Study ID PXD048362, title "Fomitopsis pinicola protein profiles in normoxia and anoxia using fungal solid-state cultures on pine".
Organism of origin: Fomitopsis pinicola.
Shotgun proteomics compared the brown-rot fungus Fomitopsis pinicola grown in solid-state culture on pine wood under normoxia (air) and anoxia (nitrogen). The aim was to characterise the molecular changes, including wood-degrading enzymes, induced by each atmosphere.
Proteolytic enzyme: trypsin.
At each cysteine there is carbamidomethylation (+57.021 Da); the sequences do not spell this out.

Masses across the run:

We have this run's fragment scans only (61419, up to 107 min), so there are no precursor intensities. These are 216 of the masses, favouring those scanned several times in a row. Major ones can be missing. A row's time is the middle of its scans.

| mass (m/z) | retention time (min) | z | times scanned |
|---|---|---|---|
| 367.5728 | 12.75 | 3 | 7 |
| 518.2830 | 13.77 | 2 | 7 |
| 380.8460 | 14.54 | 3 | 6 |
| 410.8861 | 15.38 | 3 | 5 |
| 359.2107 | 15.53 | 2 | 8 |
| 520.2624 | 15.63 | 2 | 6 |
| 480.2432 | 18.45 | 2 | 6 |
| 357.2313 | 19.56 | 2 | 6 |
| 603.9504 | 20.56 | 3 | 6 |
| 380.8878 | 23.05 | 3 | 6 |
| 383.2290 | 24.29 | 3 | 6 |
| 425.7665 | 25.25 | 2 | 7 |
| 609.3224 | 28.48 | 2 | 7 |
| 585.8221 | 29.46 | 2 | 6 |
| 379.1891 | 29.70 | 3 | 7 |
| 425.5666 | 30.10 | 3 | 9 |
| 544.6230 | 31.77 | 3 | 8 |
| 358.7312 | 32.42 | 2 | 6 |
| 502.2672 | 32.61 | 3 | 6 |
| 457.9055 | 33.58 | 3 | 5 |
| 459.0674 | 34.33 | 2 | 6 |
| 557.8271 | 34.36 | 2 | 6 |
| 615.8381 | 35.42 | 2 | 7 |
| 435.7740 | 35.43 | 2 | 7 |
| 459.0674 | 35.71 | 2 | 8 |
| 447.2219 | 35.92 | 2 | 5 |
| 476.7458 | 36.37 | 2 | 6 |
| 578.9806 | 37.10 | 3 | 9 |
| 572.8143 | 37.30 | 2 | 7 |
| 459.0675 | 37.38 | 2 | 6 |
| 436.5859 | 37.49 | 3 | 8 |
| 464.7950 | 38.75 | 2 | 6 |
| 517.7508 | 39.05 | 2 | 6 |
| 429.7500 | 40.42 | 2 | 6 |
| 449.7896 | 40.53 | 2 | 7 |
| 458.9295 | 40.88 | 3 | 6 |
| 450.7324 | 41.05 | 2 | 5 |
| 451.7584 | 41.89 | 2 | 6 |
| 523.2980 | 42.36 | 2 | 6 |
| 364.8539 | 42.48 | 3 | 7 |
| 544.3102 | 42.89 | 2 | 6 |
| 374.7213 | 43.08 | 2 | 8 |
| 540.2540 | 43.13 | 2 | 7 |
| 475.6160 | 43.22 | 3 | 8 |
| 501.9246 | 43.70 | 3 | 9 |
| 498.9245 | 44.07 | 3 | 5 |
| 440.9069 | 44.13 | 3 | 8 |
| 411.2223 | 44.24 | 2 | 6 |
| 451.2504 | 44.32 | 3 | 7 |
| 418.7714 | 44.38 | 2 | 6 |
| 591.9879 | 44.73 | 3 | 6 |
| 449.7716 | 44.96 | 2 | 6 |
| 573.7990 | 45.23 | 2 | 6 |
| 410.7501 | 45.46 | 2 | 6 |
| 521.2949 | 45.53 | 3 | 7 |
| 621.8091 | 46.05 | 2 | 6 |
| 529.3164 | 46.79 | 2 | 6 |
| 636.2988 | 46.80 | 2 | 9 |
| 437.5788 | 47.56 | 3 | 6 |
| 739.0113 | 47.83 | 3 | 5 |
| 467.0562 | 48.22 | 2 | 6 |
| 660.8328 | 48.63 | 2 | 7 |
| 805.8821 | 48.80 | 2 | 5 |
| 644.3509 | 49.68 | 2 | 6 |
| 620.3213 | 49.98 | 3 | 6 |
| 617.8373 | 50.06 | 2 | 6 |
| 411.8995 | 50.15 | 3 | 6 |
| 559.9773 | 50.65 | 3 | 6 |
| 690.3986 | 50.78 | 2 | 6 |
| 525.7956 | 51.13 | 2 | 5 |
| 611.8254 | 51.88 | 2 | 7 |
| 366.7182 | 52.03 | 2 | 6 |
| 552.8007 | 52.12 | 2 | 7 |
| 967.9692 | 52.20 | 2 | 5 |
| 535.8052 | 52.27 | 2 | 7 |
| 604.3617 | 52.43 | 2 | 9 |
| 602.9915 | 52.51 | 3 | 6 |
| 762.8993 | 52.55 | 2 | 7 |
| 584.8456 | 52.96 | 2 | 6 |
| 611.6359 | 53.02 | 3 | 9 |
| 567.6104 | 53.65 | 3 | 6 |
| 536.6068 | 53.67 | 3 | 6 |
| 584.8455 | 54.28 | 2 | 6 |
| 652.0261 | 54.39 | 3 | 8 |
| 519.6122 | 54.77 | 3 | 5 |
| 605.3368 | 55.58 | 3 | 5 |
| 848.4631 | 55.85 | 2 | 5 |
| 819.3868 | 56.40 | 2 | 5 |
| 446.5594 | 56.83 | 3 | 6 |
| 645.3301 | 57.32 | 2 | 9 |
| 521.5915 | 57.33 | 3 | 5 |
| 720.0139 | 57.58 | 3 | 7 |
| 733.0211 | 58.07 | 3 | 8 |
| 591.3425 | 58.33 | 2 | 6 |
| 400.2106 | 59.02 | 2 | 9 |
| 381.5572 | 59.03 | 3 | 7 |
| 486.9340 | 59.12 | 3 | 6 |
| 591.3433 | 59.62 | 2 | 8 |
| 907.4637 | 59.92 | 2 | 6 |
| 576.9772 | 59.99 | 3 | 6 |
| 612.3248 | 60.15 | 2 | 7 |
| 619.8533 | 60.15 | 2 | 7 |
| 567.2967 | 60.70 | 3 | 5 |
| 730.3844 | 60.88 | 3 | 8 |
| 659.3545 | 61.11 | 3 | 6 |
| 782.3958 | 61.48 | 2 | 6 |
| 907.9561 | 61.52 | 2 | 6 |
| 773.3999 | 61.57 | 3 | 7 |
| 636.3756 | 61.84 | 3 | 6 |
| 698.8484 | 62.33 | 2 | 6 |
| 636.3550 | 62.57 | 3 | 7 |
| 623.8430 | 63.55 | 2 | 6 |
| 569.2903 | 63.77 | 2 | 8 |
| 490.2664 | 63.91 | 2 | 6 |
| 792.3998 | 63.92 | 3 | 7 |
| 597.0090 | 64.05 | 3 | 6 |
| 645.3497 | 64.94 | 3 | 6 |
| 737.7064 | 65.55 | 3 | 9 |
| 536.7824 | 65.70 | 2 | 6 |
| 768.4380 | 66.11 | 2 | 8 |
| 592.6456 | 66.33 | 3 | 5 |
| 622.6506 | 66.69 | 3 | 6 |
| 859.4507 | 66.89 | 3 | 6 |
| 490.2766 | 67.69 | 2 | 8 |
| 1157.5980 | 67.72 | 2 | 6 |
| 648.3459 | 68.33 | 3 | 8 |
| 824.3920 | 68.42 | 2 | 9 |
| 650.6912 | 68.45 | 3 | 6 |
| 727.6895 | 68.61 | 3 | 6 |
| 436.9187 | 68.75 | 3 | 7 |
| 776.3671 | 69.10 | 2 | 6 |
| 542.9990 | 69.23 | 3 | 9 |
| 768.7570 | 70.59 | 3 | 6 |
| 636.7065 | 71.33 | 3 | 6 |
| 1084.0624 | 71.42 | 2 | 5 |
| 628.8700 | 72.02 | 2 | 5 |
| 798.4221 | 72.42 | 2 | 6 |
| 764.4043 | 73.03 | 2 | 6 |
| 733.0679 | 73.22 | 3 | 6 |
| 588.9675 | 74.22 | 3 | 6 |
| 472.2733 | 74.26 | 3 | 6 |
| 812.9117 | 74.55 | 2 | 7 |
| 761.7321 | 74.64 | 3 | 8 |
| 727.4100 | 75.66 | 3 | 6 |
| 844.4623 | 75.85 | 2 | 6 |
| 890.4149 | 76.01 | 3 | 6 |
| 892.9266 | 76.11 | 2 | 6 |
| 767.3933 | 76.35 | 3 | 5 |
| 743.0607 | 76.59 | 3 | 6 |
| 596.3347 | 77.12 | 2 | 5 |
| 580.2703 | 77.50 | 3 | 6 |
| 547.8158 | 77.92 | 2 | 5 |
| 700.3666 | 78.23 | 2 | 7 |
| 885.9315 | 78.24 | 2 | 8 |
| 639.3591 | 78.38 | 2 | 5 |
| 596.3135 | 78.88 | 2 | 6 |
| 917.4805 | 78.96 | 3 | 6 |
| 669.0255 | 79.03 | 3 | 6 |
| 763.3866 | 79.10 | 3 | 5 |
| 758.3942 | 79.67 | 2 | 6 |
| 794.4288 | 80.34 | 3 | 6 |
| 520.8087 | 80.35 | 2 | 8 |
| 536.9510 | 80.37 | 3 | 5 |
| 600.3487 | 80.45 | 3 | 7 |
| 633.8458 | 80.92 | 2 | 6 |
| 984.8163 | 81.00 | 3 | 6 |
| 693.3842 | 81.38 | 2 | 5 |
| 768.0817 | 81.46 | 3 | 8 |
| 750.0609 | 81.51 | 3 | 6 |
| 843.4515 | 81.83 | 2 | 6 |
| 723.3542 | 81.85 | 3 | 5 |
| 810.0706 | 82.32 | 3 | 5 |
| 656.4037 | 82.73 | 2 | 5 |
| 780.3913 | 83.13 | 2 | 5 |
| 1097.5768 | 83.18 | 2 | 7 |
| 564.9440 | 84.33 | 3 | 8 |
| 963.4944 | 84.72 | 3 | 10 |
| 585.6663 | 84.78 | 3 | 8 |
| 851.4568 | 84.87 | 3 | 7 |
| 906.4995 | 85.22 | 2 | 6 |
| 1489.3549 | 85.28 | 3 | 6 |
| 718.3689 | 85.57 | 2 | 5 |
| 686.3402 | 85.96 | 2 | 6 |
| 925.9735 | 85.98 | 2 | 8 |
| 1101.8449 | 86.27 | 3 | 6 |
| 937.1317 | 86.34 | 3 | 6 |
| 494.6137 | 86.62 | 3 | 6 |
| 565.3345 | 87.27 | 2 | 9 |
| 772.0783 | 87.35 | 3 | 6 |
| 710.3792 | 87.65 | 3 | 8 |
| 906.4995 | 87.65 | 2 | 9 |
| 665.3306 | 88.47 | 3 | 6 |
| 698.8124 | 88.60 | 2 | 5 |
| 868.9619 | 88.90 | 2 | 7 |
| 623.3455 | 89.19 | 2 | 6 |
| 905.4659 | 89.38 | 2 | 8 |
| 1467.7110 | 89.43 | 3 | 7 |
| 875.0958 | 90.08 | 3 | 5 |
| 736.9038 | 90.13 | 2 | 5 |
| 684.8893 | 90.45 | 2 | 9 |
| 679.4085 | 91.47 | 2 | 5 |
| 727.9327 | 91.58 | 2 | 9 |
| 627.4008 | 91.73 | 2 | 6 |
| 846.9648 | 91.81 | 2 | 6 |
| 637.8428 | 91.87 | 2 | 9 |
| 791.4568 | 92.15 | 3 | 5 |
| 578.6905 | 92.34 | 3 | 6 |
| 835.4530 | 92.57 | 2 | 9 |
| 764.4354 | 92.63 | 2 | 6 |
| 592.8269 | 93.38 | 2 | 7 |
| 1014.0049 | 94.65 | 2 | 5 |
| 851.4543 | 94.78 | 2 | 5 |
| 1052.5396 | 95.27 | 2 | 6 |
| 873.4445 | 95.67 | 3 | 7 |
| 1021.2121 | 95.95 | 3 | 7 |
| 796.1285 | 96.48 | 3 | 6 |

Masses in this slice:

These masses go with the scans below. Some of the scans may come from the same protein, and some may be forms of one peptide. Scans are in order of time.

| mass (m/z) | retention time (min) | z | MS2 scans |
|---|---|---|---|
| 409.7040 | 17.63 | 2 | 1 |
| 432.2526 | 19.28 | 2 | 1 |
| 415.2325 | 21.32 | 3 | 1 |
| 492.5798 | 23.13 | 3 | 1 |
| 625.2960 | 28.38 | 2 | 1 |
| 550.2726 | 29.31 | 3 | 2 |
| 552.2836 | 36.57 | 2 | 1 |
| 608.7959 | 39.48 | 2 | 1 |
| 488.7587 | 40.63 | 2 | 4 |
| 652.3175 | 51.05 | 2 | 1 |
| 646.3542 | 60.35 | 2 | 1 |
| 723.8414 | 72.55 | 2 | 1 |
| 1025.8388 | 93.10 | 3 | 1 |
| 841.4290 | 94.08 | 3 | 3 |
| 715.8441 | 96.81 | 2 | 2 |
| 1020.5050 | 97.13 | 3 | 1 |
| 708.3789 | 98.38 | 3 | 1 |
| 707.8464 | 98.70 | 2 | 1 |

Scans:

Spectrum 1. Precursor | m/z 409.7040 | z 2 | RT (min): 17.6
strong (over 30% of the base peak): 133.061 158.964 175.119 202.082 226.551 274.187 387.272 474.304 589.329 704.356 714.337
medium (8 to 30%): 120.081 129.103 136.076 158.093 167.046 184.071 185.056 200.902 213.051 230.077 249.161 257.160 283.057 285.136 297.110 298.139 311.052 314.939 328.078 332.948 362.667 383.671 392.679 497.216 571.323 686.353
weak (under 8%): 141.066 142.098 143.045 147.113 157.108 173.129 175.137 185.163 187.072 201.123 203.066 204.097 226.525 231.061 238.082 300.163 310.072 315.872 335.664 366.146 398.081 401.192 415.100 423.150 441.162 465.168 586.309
Peak assignments: 175.12 y1 +R, 274.19 y2 +V, 387.27 y3 +L, 474.30 y4 +S, 589.33 y5 +D, 704.36 y6 +D, 230.08 b2 +ND, 157.11 y1-H2O, 158.09 y1-NH3, 257.16 y2-NH3, 571.32 y5-H2O, 686.35 y6-H2O, 213.05 b2-NH3, 328.08 b3-NH3, 202.08 a2, 401.19 prec-NH3^2+, 173.13 internal SL-CO, 185.06 internal DS-H2O, 201.12 internal SL, 203.07 internal DS, 231.06 internal DD
Best match: NDDSLVR
Estimated confidence: 0.99

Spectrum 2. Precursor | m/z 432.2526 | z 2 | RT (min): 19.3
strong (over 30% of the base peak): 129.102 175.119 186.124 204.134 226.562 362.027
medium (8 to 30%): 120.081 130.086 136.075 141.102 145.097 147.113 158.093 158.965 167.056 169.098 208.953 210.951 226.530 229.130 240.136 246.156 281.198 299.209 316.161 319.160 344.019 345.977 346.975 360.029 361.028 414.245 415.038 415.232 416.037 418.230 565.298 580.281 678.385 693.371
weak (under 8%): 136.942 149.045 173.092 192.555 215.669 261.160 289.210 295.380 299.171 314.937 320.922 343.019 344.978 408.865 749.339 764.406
Peak assignments: 147.11 y1 +K, 204.13 y2 +G, 319.16 y3 +D, 418.23 y4 +V, 565.30 y5 +F, 678.39 y6 +L, 186.12 b2 +GK, 299.21 b3 +L, 129.10 y1-H2O, 130.09 y1-NH3, 169.10 b2-NH3, 281.20 b3-H2O, 120.08 imm(F)
Best match: GKLFVDGK
Estimated confidence: 0.99

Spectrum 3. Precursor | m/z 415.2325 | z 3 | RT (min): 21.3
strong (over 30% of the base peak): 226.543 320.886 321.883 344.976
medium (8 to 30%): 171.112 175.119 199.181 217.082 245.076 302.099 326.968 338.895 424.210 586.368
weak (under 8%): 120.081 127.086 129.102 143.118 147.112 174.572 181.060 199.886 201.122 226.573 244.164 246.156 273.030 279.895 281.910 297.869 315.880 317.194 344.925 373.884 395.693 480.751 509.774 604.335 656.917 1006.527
Peak assignments: 175.12 y1 +R, 395.69 y6^2+, 424.21 y7^2+ +G, 480.75 y8^2+ +I, 171.11 b2 +VA, 143.12 a2
Best match: VALIGPNM[Oxidation]KER
Estimated confidence: 0.90

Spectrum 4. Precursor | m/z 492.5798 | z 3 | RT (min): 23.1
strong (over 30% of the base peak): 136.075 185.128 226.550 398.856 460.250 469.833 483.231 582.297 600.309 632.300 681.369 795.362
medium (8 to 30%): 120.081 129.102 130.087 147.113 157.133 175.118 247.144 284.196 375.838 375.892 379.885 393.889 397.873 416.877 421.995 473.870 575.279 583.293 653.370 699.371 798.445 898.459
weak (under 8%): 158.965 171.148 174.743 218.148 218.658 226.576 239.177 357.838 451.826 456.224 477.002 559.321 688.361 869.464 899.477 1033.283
Peak assignments: 175.12 y1 +R, 460.25 y4 +GVE, 575.28 y5 +D, 632.30 y6 +G, 795.36 y7 +Y, 483.23 b4, 582.30 b5 +V, 681.37 b6 +V, 653.37 a6, 136.08 imm(Y)
Best match: RNPDVVYGDGVER
Estimated confidence: 0.99

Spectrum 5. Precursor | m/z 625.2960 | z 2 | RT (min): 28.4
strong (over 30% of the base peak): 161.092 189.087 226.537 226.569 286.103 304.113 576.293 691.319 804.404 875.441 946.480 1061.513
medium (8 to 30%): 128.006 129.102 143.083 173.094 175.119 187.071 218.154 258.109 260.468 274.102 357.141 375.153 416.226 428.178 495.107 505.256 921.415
Peak assignments: 175.12 y1 +R, 505.26 y4 +CVA, 576.29 y5 +A, 691.32 y6 +D, 804.40 y7 +L, 875.44 y8 +A, 946.48 y9 +A, 1061.51 y10 +D, 189.09 b2 +TS, 304.11 b3 +D, 375.15 b4 +A, 286.10 b3-H2O, 357.14 b4-H2O, 428.18 b5-H2O, 161.09 a2, 143.08 internal AA, 187.07 internal DA, 258.11 internal DAA, 274.10 internal SDA
Best match: TSDAALDACVAR
Estimated confidence: 0.99

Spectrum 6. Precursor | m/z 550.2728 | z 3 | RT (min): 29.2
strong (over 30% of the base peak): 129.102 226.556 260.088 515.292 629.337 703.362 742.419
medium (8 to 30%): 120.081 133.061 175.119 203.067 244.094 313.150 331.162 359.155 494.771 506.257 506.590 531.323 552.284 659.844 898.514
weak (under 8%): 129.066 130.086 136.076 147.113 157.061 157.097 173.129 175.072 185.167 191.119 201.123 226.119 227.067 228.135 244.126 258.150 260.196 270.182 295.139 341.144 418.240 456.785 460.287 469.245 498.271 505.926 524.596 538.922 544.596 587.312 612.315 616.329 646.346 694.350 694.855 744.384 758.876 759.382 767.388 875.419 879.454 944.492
Peak assignments: 175.12 y1 +R, 460.29 y4 +ALT, 531.32 y5 +A, 646.35 y6 +D, 494.77 y8^2+ +RW, 552.28 y9^2+ +D, 616.33 y10^2+ +K, 659.84 y11^2+ +S, 703.36 y12^2+ +S, 469.25 y12^3+, 767.39 y13^2+ +Q, 244.09 b2 +DQ, 694.35 y12-H2O^2+, 694.86 y12-NH3^2+, 758.88 y13-NH3^2+, 227.07 b2-NH3, 544.60 prec-NH3^3+, 313.15 internal SKD-H2O, 331.16 internal SKD, 759.38 y13-NH3^2+ 13C
Best match: DQSSKDRWDAALTR
Estimated confidence: 0.99
Probably mixed in: SDGVLNPSGVR, charge 2, m/z 550.79; its peaks: 203.07 b2, 260.09 b3, 359.16 b4, 418.24 y4, 515.29 y5, 629.34 y6, 742.42 y7, 898.51 y9

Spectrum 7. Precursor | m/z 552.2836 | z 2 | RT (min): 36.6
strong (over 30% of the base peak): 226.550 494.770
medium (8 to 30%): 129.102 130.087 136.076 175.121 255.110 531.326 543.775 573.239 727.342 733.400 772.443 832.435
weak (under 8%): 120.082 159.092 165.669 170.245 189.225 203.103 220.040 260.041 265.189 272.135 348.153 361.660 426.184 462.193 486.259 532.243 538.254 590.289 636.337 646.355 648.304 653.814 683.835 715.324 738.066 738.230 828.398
Relative to scan 6, the neutral mass is about 545.24 Da lighter. Recurring here: that scan's y1, y5, y6 and y8^2+.
Peak assignments: 175.12 y1 +R, 531.33 y5, 646.36 y6 +D, 832.44 y7 +W, 494.77 y8^2+ +R, 272.14 b2 +DR, 573.24 b4 +WD, 715.32 b6 +AA, 828.40 b7 +L, 486.26 y8-NH3^2+, 255.11 b2-NH3, 543.78 prec-NH3^2+, 159.09 imm(W)
Best match: DRWDAALTR
Estimated confidence: 0.99

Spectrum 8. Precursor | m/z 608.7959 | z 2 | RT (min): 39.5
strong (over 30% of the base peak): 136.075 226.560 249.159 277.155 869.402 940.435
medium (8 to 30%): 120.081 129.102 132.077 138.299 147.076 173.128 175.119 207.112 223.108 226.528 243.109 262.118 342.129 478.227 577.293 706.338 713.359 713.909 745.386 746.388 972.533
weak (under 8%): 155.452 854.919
Peak assignments: 175.12 y1 +R, 478.23 y4 +TSD, 577.29 y5 +V, 706.34 y6 +E, 869.40 y7 +Y, 940.44 y8 +A, 277.16 b2 +YL, 249.16 a2, 136.08 imm(Y)
Best match: YLAYEVTSDR
Estimated confidence: 0.99

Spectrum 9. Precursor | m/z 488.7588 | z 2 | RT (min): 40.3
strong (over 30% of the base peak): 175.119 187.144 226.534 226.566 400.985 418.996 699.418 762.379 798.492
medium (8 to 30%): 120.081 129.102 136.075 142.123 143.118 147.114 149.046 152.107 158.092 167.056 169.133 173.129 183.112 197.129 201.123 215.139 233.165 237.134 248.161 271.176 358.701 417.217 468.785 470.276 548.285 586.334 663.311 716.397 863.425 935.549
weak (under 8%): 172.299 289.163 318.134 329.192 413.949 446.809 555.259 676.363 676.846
Peak assignments: 147.11 y1 +K, 248.16 y2 +T, 548.29 y4 +NW, 663.31 y5 +D, 762.38 y6 +V, 863.43 y7 +T, 215.14 b2 +LT, 129.10 y1-H2O, 417.22 y3-NH3, 197.13 b2-H2O, 187.14 a2
Best match: LTVDNWTK
Estimated confidence: 0.99
Probably mixed in: LSETVHVLVGTPGR, charge 3, m/z 488.94; its peaks: 175.12 y1, 201.12 b2, 329.19 y3, 586.33 y6, 699.42 y7, 935.55 y9

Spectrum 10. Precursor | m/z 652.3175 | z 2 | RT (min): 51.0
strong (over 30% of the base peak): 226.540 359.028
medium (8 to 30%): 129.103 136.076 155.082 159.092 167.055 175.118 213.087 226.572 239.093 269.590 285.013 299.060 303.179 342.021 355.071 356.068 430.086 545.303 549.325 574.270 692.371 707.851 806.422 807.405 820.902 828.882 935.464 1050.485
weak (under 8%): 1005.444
Peak assignments: 175.12 y1 +R, 303.18 y2 +Q, 545.30 y4 +LE, 692.37 y5 +F, 806.42 y6 +N, 935.46 y7 +E, 1050.49 y8 +D, 574.27 y9^2+ +P, 129.10 a2
Best match: VGPDENFLEQR
Estimated confidence: 0.99

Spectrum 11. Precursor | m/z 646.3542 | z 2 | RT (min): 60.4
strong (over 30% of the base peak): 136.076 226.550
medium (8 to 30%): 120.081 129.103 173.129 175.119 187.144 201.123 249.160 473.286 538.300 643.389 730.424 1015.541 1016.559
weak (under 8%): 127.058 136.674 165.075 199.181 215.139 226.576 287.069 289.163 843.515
Peak assignments: 175.12 y1 +R, 643.39 y6, 730.42 y7 +S, 843.52 y8 +L, 1015.54 y10 +GD, 249.16 a2, 136.08 imm(Y)
Best match: YLGDLSGGQIIR
Estimated confidence: 0.90

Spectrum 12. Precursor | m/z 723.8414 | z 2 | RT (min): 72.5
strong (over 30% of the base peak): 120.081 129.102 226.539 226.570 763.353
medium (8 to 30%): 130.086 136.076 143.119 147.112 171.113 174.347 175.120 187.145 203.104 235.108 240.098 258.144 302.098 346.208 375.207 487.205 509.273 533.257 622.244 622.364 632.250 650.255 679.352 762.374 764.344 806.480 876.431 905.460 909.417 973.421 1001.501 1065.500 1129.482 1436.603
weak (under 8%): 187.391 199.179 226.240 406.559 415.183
Peak assignments: 175.12 y1 +R, 679.35 y5, 973.42 y7 +M[Oxidation]M[Oxidation], 487.21 y7^2+, 1129.48 y9 +GV, 171.11 b2 +GL, 375.21 b4 +FG, 909.42 y7-CH4SO, 143.12 a2, 120.08 imm(F)
Best match: GLFGVM[Oxidation]M[Oxidation]EVFER
Estimated confidence: 0.99
Probably mixed in: YHDSFLIEQDDALLYAQK, charge 3, m/z 723.69; its peaks: 147.11 y1, 346.21 y3, 509.27 y4, 806.48 y7, 876.43 b7

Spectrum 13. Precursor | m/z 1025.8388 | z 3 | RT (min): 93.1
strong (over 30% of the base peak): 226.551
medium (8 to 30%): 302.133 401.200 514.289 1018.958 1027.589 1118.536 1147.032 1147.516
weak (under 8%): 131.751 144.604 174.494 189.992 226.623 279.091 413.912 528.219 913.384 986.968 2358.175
Peak assignments: 1118.54 y19^2+, 1147.03 y20^2+ +G, 302.13 b3 +SDV, 401.20 b4 +V
Best match: SDVVVLVAGLSPDWESEGFDRPTLDM[Oxidation]PK
Estimated confidence: 0.60

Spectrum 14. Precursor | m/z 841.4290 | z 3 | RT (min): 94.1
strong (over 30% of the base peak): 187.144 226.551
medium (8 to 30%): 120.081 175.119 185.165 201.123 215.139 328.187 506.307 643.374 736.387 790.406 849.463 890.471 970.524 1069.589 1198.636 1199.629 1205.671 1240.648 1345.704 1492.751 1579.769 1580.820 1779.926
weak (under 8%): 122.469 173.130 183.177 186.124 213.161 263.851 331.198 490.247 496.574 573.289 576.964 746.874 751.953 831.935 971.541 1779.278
Peak assignments: 175.12 y1 +R, 506.31 y4 +AFI, 643.37 y5 +H, 970.52 y8 +QAQ, 1069.59 y9 +V, 1198.64 y10 +E, 1345.70 y11 +F, 1492.75 y12 +F, 790.41 y13^2+ +S, 1779.93 y15 +TV, 890.47 y15^2+, 215.14 b2 +TL, 187.14 a2, 173.13 internal VT-CO, 201.12 internal VT, 120.08 imm(F)
Best match: TLEDANVTVSFFEVQAQHAFIR
Estimated confidence: 0.99

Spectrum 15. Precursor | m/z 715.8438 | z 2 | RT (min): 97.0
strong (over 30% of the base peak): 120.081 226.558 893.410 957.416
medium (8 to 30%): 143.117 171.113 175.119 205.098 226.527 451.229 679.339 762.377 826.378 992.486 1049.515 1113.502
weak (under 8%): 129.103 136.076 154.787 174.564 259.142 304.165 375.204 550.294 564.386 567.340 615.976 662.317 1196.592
Compared with scan 12, the neutral mass is about 16.00 Da lighter. Shared peaks include scan 12's b2, b4, y1 and y5. Moved by the same mass: scan 12's y7 to 957.42, y9 to 1113.50.
Peak assignments: 175.12 y1 +R, 304.17 y2 +E, 451.23 y3 +F, 550.29 y4 +V, 679.34 y5 +E, 826.38 y6 +M[Oxidation], 957.42 y7 +M, 1113.50 y9 +GV, 171.11 b2 +GL, 375.20 b4 +FG, 662.32 y5-NH3, 762.38 y6-CH4SO, 992.49 y8-CH4SO, 1049.52 y9-CH4SO, 143.12 a2, 205.10 internal FG, 120.08 imm(F)
Best match: GLFGVMM[Oxidation]EVFER
Estimated confidence: 0.95

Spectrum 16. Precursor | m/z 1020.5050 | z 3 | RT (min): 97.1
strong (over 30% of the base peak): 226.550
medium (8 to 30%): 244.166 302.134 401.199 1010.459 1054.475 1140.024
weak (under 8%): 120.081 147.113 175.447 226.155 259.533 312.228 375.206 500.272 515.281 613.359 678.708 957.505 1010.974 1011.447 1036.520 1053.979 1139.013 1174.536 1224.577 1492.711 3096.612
Peak assignments: 147.11 y1 +K, 244.17 y2 +P, 375.21 y3 +M, 957.51 y8, 1492.71 y13, 1010.46 y17^2+, 1053.98 y18^2+ +S, 1139.01 y20^2+ +GL, 1174.54 y21^2+ +A, 302.13 b3 +SDV, 401.20 b4 +V, 500.27 b5 +V, 613.36 b6 +L, 226.16 y2-H2O, 312.23 internal VVL, 120.08 imm(F), 1054.48 y18^2+ 13C
Best match: SDVVVLVAGLSPDWESEGFDRPTLDMPK
Estimated confidence: 0.90

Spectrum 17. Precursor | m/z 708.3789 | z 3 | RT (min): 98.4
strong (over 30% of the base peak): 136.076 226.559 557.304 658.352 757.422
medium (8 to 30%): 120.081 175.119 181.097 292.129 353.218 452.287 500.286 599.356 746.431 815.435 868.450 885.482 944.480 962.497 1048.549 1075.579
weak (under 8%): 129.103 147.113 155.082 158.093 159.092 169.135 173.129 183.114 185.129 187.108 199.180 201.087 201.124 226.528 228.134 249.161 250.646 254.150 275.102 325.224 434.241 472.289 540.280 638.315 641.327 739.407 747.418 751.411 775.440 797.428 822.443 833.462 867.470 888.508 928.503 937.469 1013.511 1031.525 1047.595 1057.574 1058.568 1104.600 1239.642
Peak assignments: 175.12 y1 +R, 250.65 y4^2+ +PVE, 557.30 y5 +G, 658.35 y6 +T, 757.42 y7 +V, 885.48 y8 +Q, 1048.55 y9 +Y, 500.29 b5, 599.36 b6 +V, 746.43 b7 +F, 833.46 b8 +S, 962.50 b9 +E, 1075.58 b10 +I, 158.09 y1-NH3, 540.28 y5-NH3, 641.33 y6-NH3, 739.41 y7-H2O, 867.47 y8-H2O, 868.45 y8-NH3, 434.24 y8-H2O^2+, 1031.53 y9-NH3, 815.44 b8-H2O, 944.48 b9-H2O, 1057.57 b10-H2O, 472.29 a5, 1047.60 a10, 155.08 internal PG, 173.13 internal VT-CO, 183.11 internal VT-H2O, 201.12 internal VT, 228.13 internal QV, 254.15 internal PGV, 292.13 internal YQ, 353.22 internal PGVV, 452.29 internal PGVVV, 120.08 imm(F), 136.08 imm(Y), 1058.57 b10-H2O 13C
Best match: FPGVVVFSEIYQVTGPVER
Estimated confidence: 0.99

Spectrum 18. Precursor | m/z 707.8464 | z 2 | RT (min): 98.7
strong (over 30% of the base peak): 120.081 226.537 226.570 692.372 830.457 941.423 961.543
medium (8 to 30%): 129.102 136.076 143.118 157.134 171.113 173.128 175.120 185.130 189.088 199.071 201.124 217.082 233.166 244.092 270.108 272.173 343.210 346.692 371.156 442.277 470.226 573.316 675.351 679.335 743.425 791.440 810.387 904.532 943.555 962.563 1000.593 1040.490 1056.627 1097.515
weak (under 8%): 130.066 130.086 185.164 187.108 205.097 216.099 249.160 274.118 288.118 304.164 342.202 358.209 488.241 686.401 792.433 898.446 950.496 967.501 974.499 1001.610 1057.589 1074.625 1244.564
Against scan 15, this peptide measures about 15.99 Da lighter. The peaks in common include that scan's b2, y1, y2 and y5. Shifted by that mass: scan 15's y6 to 810.39, y7 to 941.42, y9 to 1097.52.
Peak assignments: 175.12 y1 +R, 304.16 y2 +E, 679.34 y5 +EVF, 810.39 y6 +M, 941.42 y7 +M, 1040.49 y8 +V, 1097.52 y9 +G, 1244.56 y10 +F, 171.11 b2 +GL, 143.12 a2, 120.08 imm(F)
Best match: GLFGVMMEVFER
Estimated confidence: 0.99

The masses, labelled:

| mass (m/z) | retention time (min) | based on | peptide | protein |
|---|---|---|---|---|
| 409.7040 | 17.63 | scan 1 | NDDSLVR | Dienelactone hydrolase domain-containing protein (S8FST8) |
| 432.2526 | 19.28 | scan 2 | GKLFVDGK | beta-glucosidase (S8DXL7) |
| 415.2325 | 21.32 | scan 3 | VALIGPNM[Oxidation]KER | beta-glucosidase (S8DXL7) |
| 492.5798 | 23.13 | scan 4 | RNPDVVYGDGVER | beta-glucosidase (S8DXL7) |
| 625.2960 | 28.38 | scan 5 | TSDAALDACVAR | beta-glucosidase (S8DXL7) |
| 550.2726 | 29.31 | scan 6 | DQSSKDRWDAALTR | Dienelactone hydrolase domain-containing protein (S8FST8) |
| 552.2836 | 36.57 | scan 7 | DRWDAALTR | Dienelactone hydrolase domain-containing protein (S8FST8) |
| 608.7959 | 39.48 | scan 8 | YLAYEVTSDR | Sorting nexin MVP1 (A0A165SGR0) |
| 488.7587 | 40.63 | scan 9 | LTVDNWTK | beta-glucosidase (S8DXL7) |
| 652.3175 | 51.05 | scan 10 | VGPDENFLEQR | Sorting nexin MVP1 (A0A165SGR0) |
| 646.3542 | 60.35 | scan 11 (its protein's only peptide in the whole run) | YLGDLSGGQIIR | Heme oxygenase (S8DVC2) (rests on one peptide) |
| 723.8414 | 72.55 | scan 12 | GLFGVM[Oxidation]M[Oxidation]EVFER | Dienelactone hydrolase domain-containing protein (S8FST8) |
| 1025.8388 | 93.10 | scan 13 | SDVVVLVAGLSPDWESEGFDRPTLDM[Oxidation]PK (uncertain) | beta-glucosidase (S8DXL7), if the peptide is right |
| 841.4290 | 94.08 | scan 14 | TLEDANVTVSFFEVQAQHAFIR | Dienelactone hydrolase domain-containing protein (S8FST8) |
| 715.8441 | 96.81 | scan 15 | GLFGVMM[Oxidation]EVFER | Dienelactone hydrolase domain-containing protein (S8FST8) |
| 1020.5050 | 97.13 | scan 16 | SDVVVLVAGLSPDWESEGFDRPTLDMPK | beta-glucosidase (S8DXL7) |
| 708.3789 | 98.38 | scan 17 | FPGVVVFSEIYQVTGPVER | Dienelactone hydrolase domain-containing protein (S8FST8) |
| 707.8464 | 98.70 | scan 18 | GLFGVMMEVFER | Dienelactone hydrolase domain-containing protein (S8FST8) |

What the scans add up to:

- Scans 1, 6, 7, 12, 14, 15, 17 and 18: 6 peptides of Dienelactone hydrolase domain-containing protein (FOMPIDRAFT_154233, S8FST8, Fomitopsis schrenkii). These scans cover residues 38-56, 168-174 and 208-255 of its 275 residues.
- Scans 2, 3, 4, 5, 9 and 16: 6 peptides of beta-glucosidase (FOMPIDRAFT_100966, S8DXL7, Fomitopsis schrenkii). These scans cover residues 272-283, 294-306, 347-357, 485-500 and 579-606 of its 854 residues. Scan 13 may belong here too.
- Scans 8 and 10: 2 peptides of Sorting nexin MVP1 (DAEQUDRAFT_763450, A0A165SGR0, Daedalea quercina). These scans cover residues 258-267 and 302-312 of its 676 residues.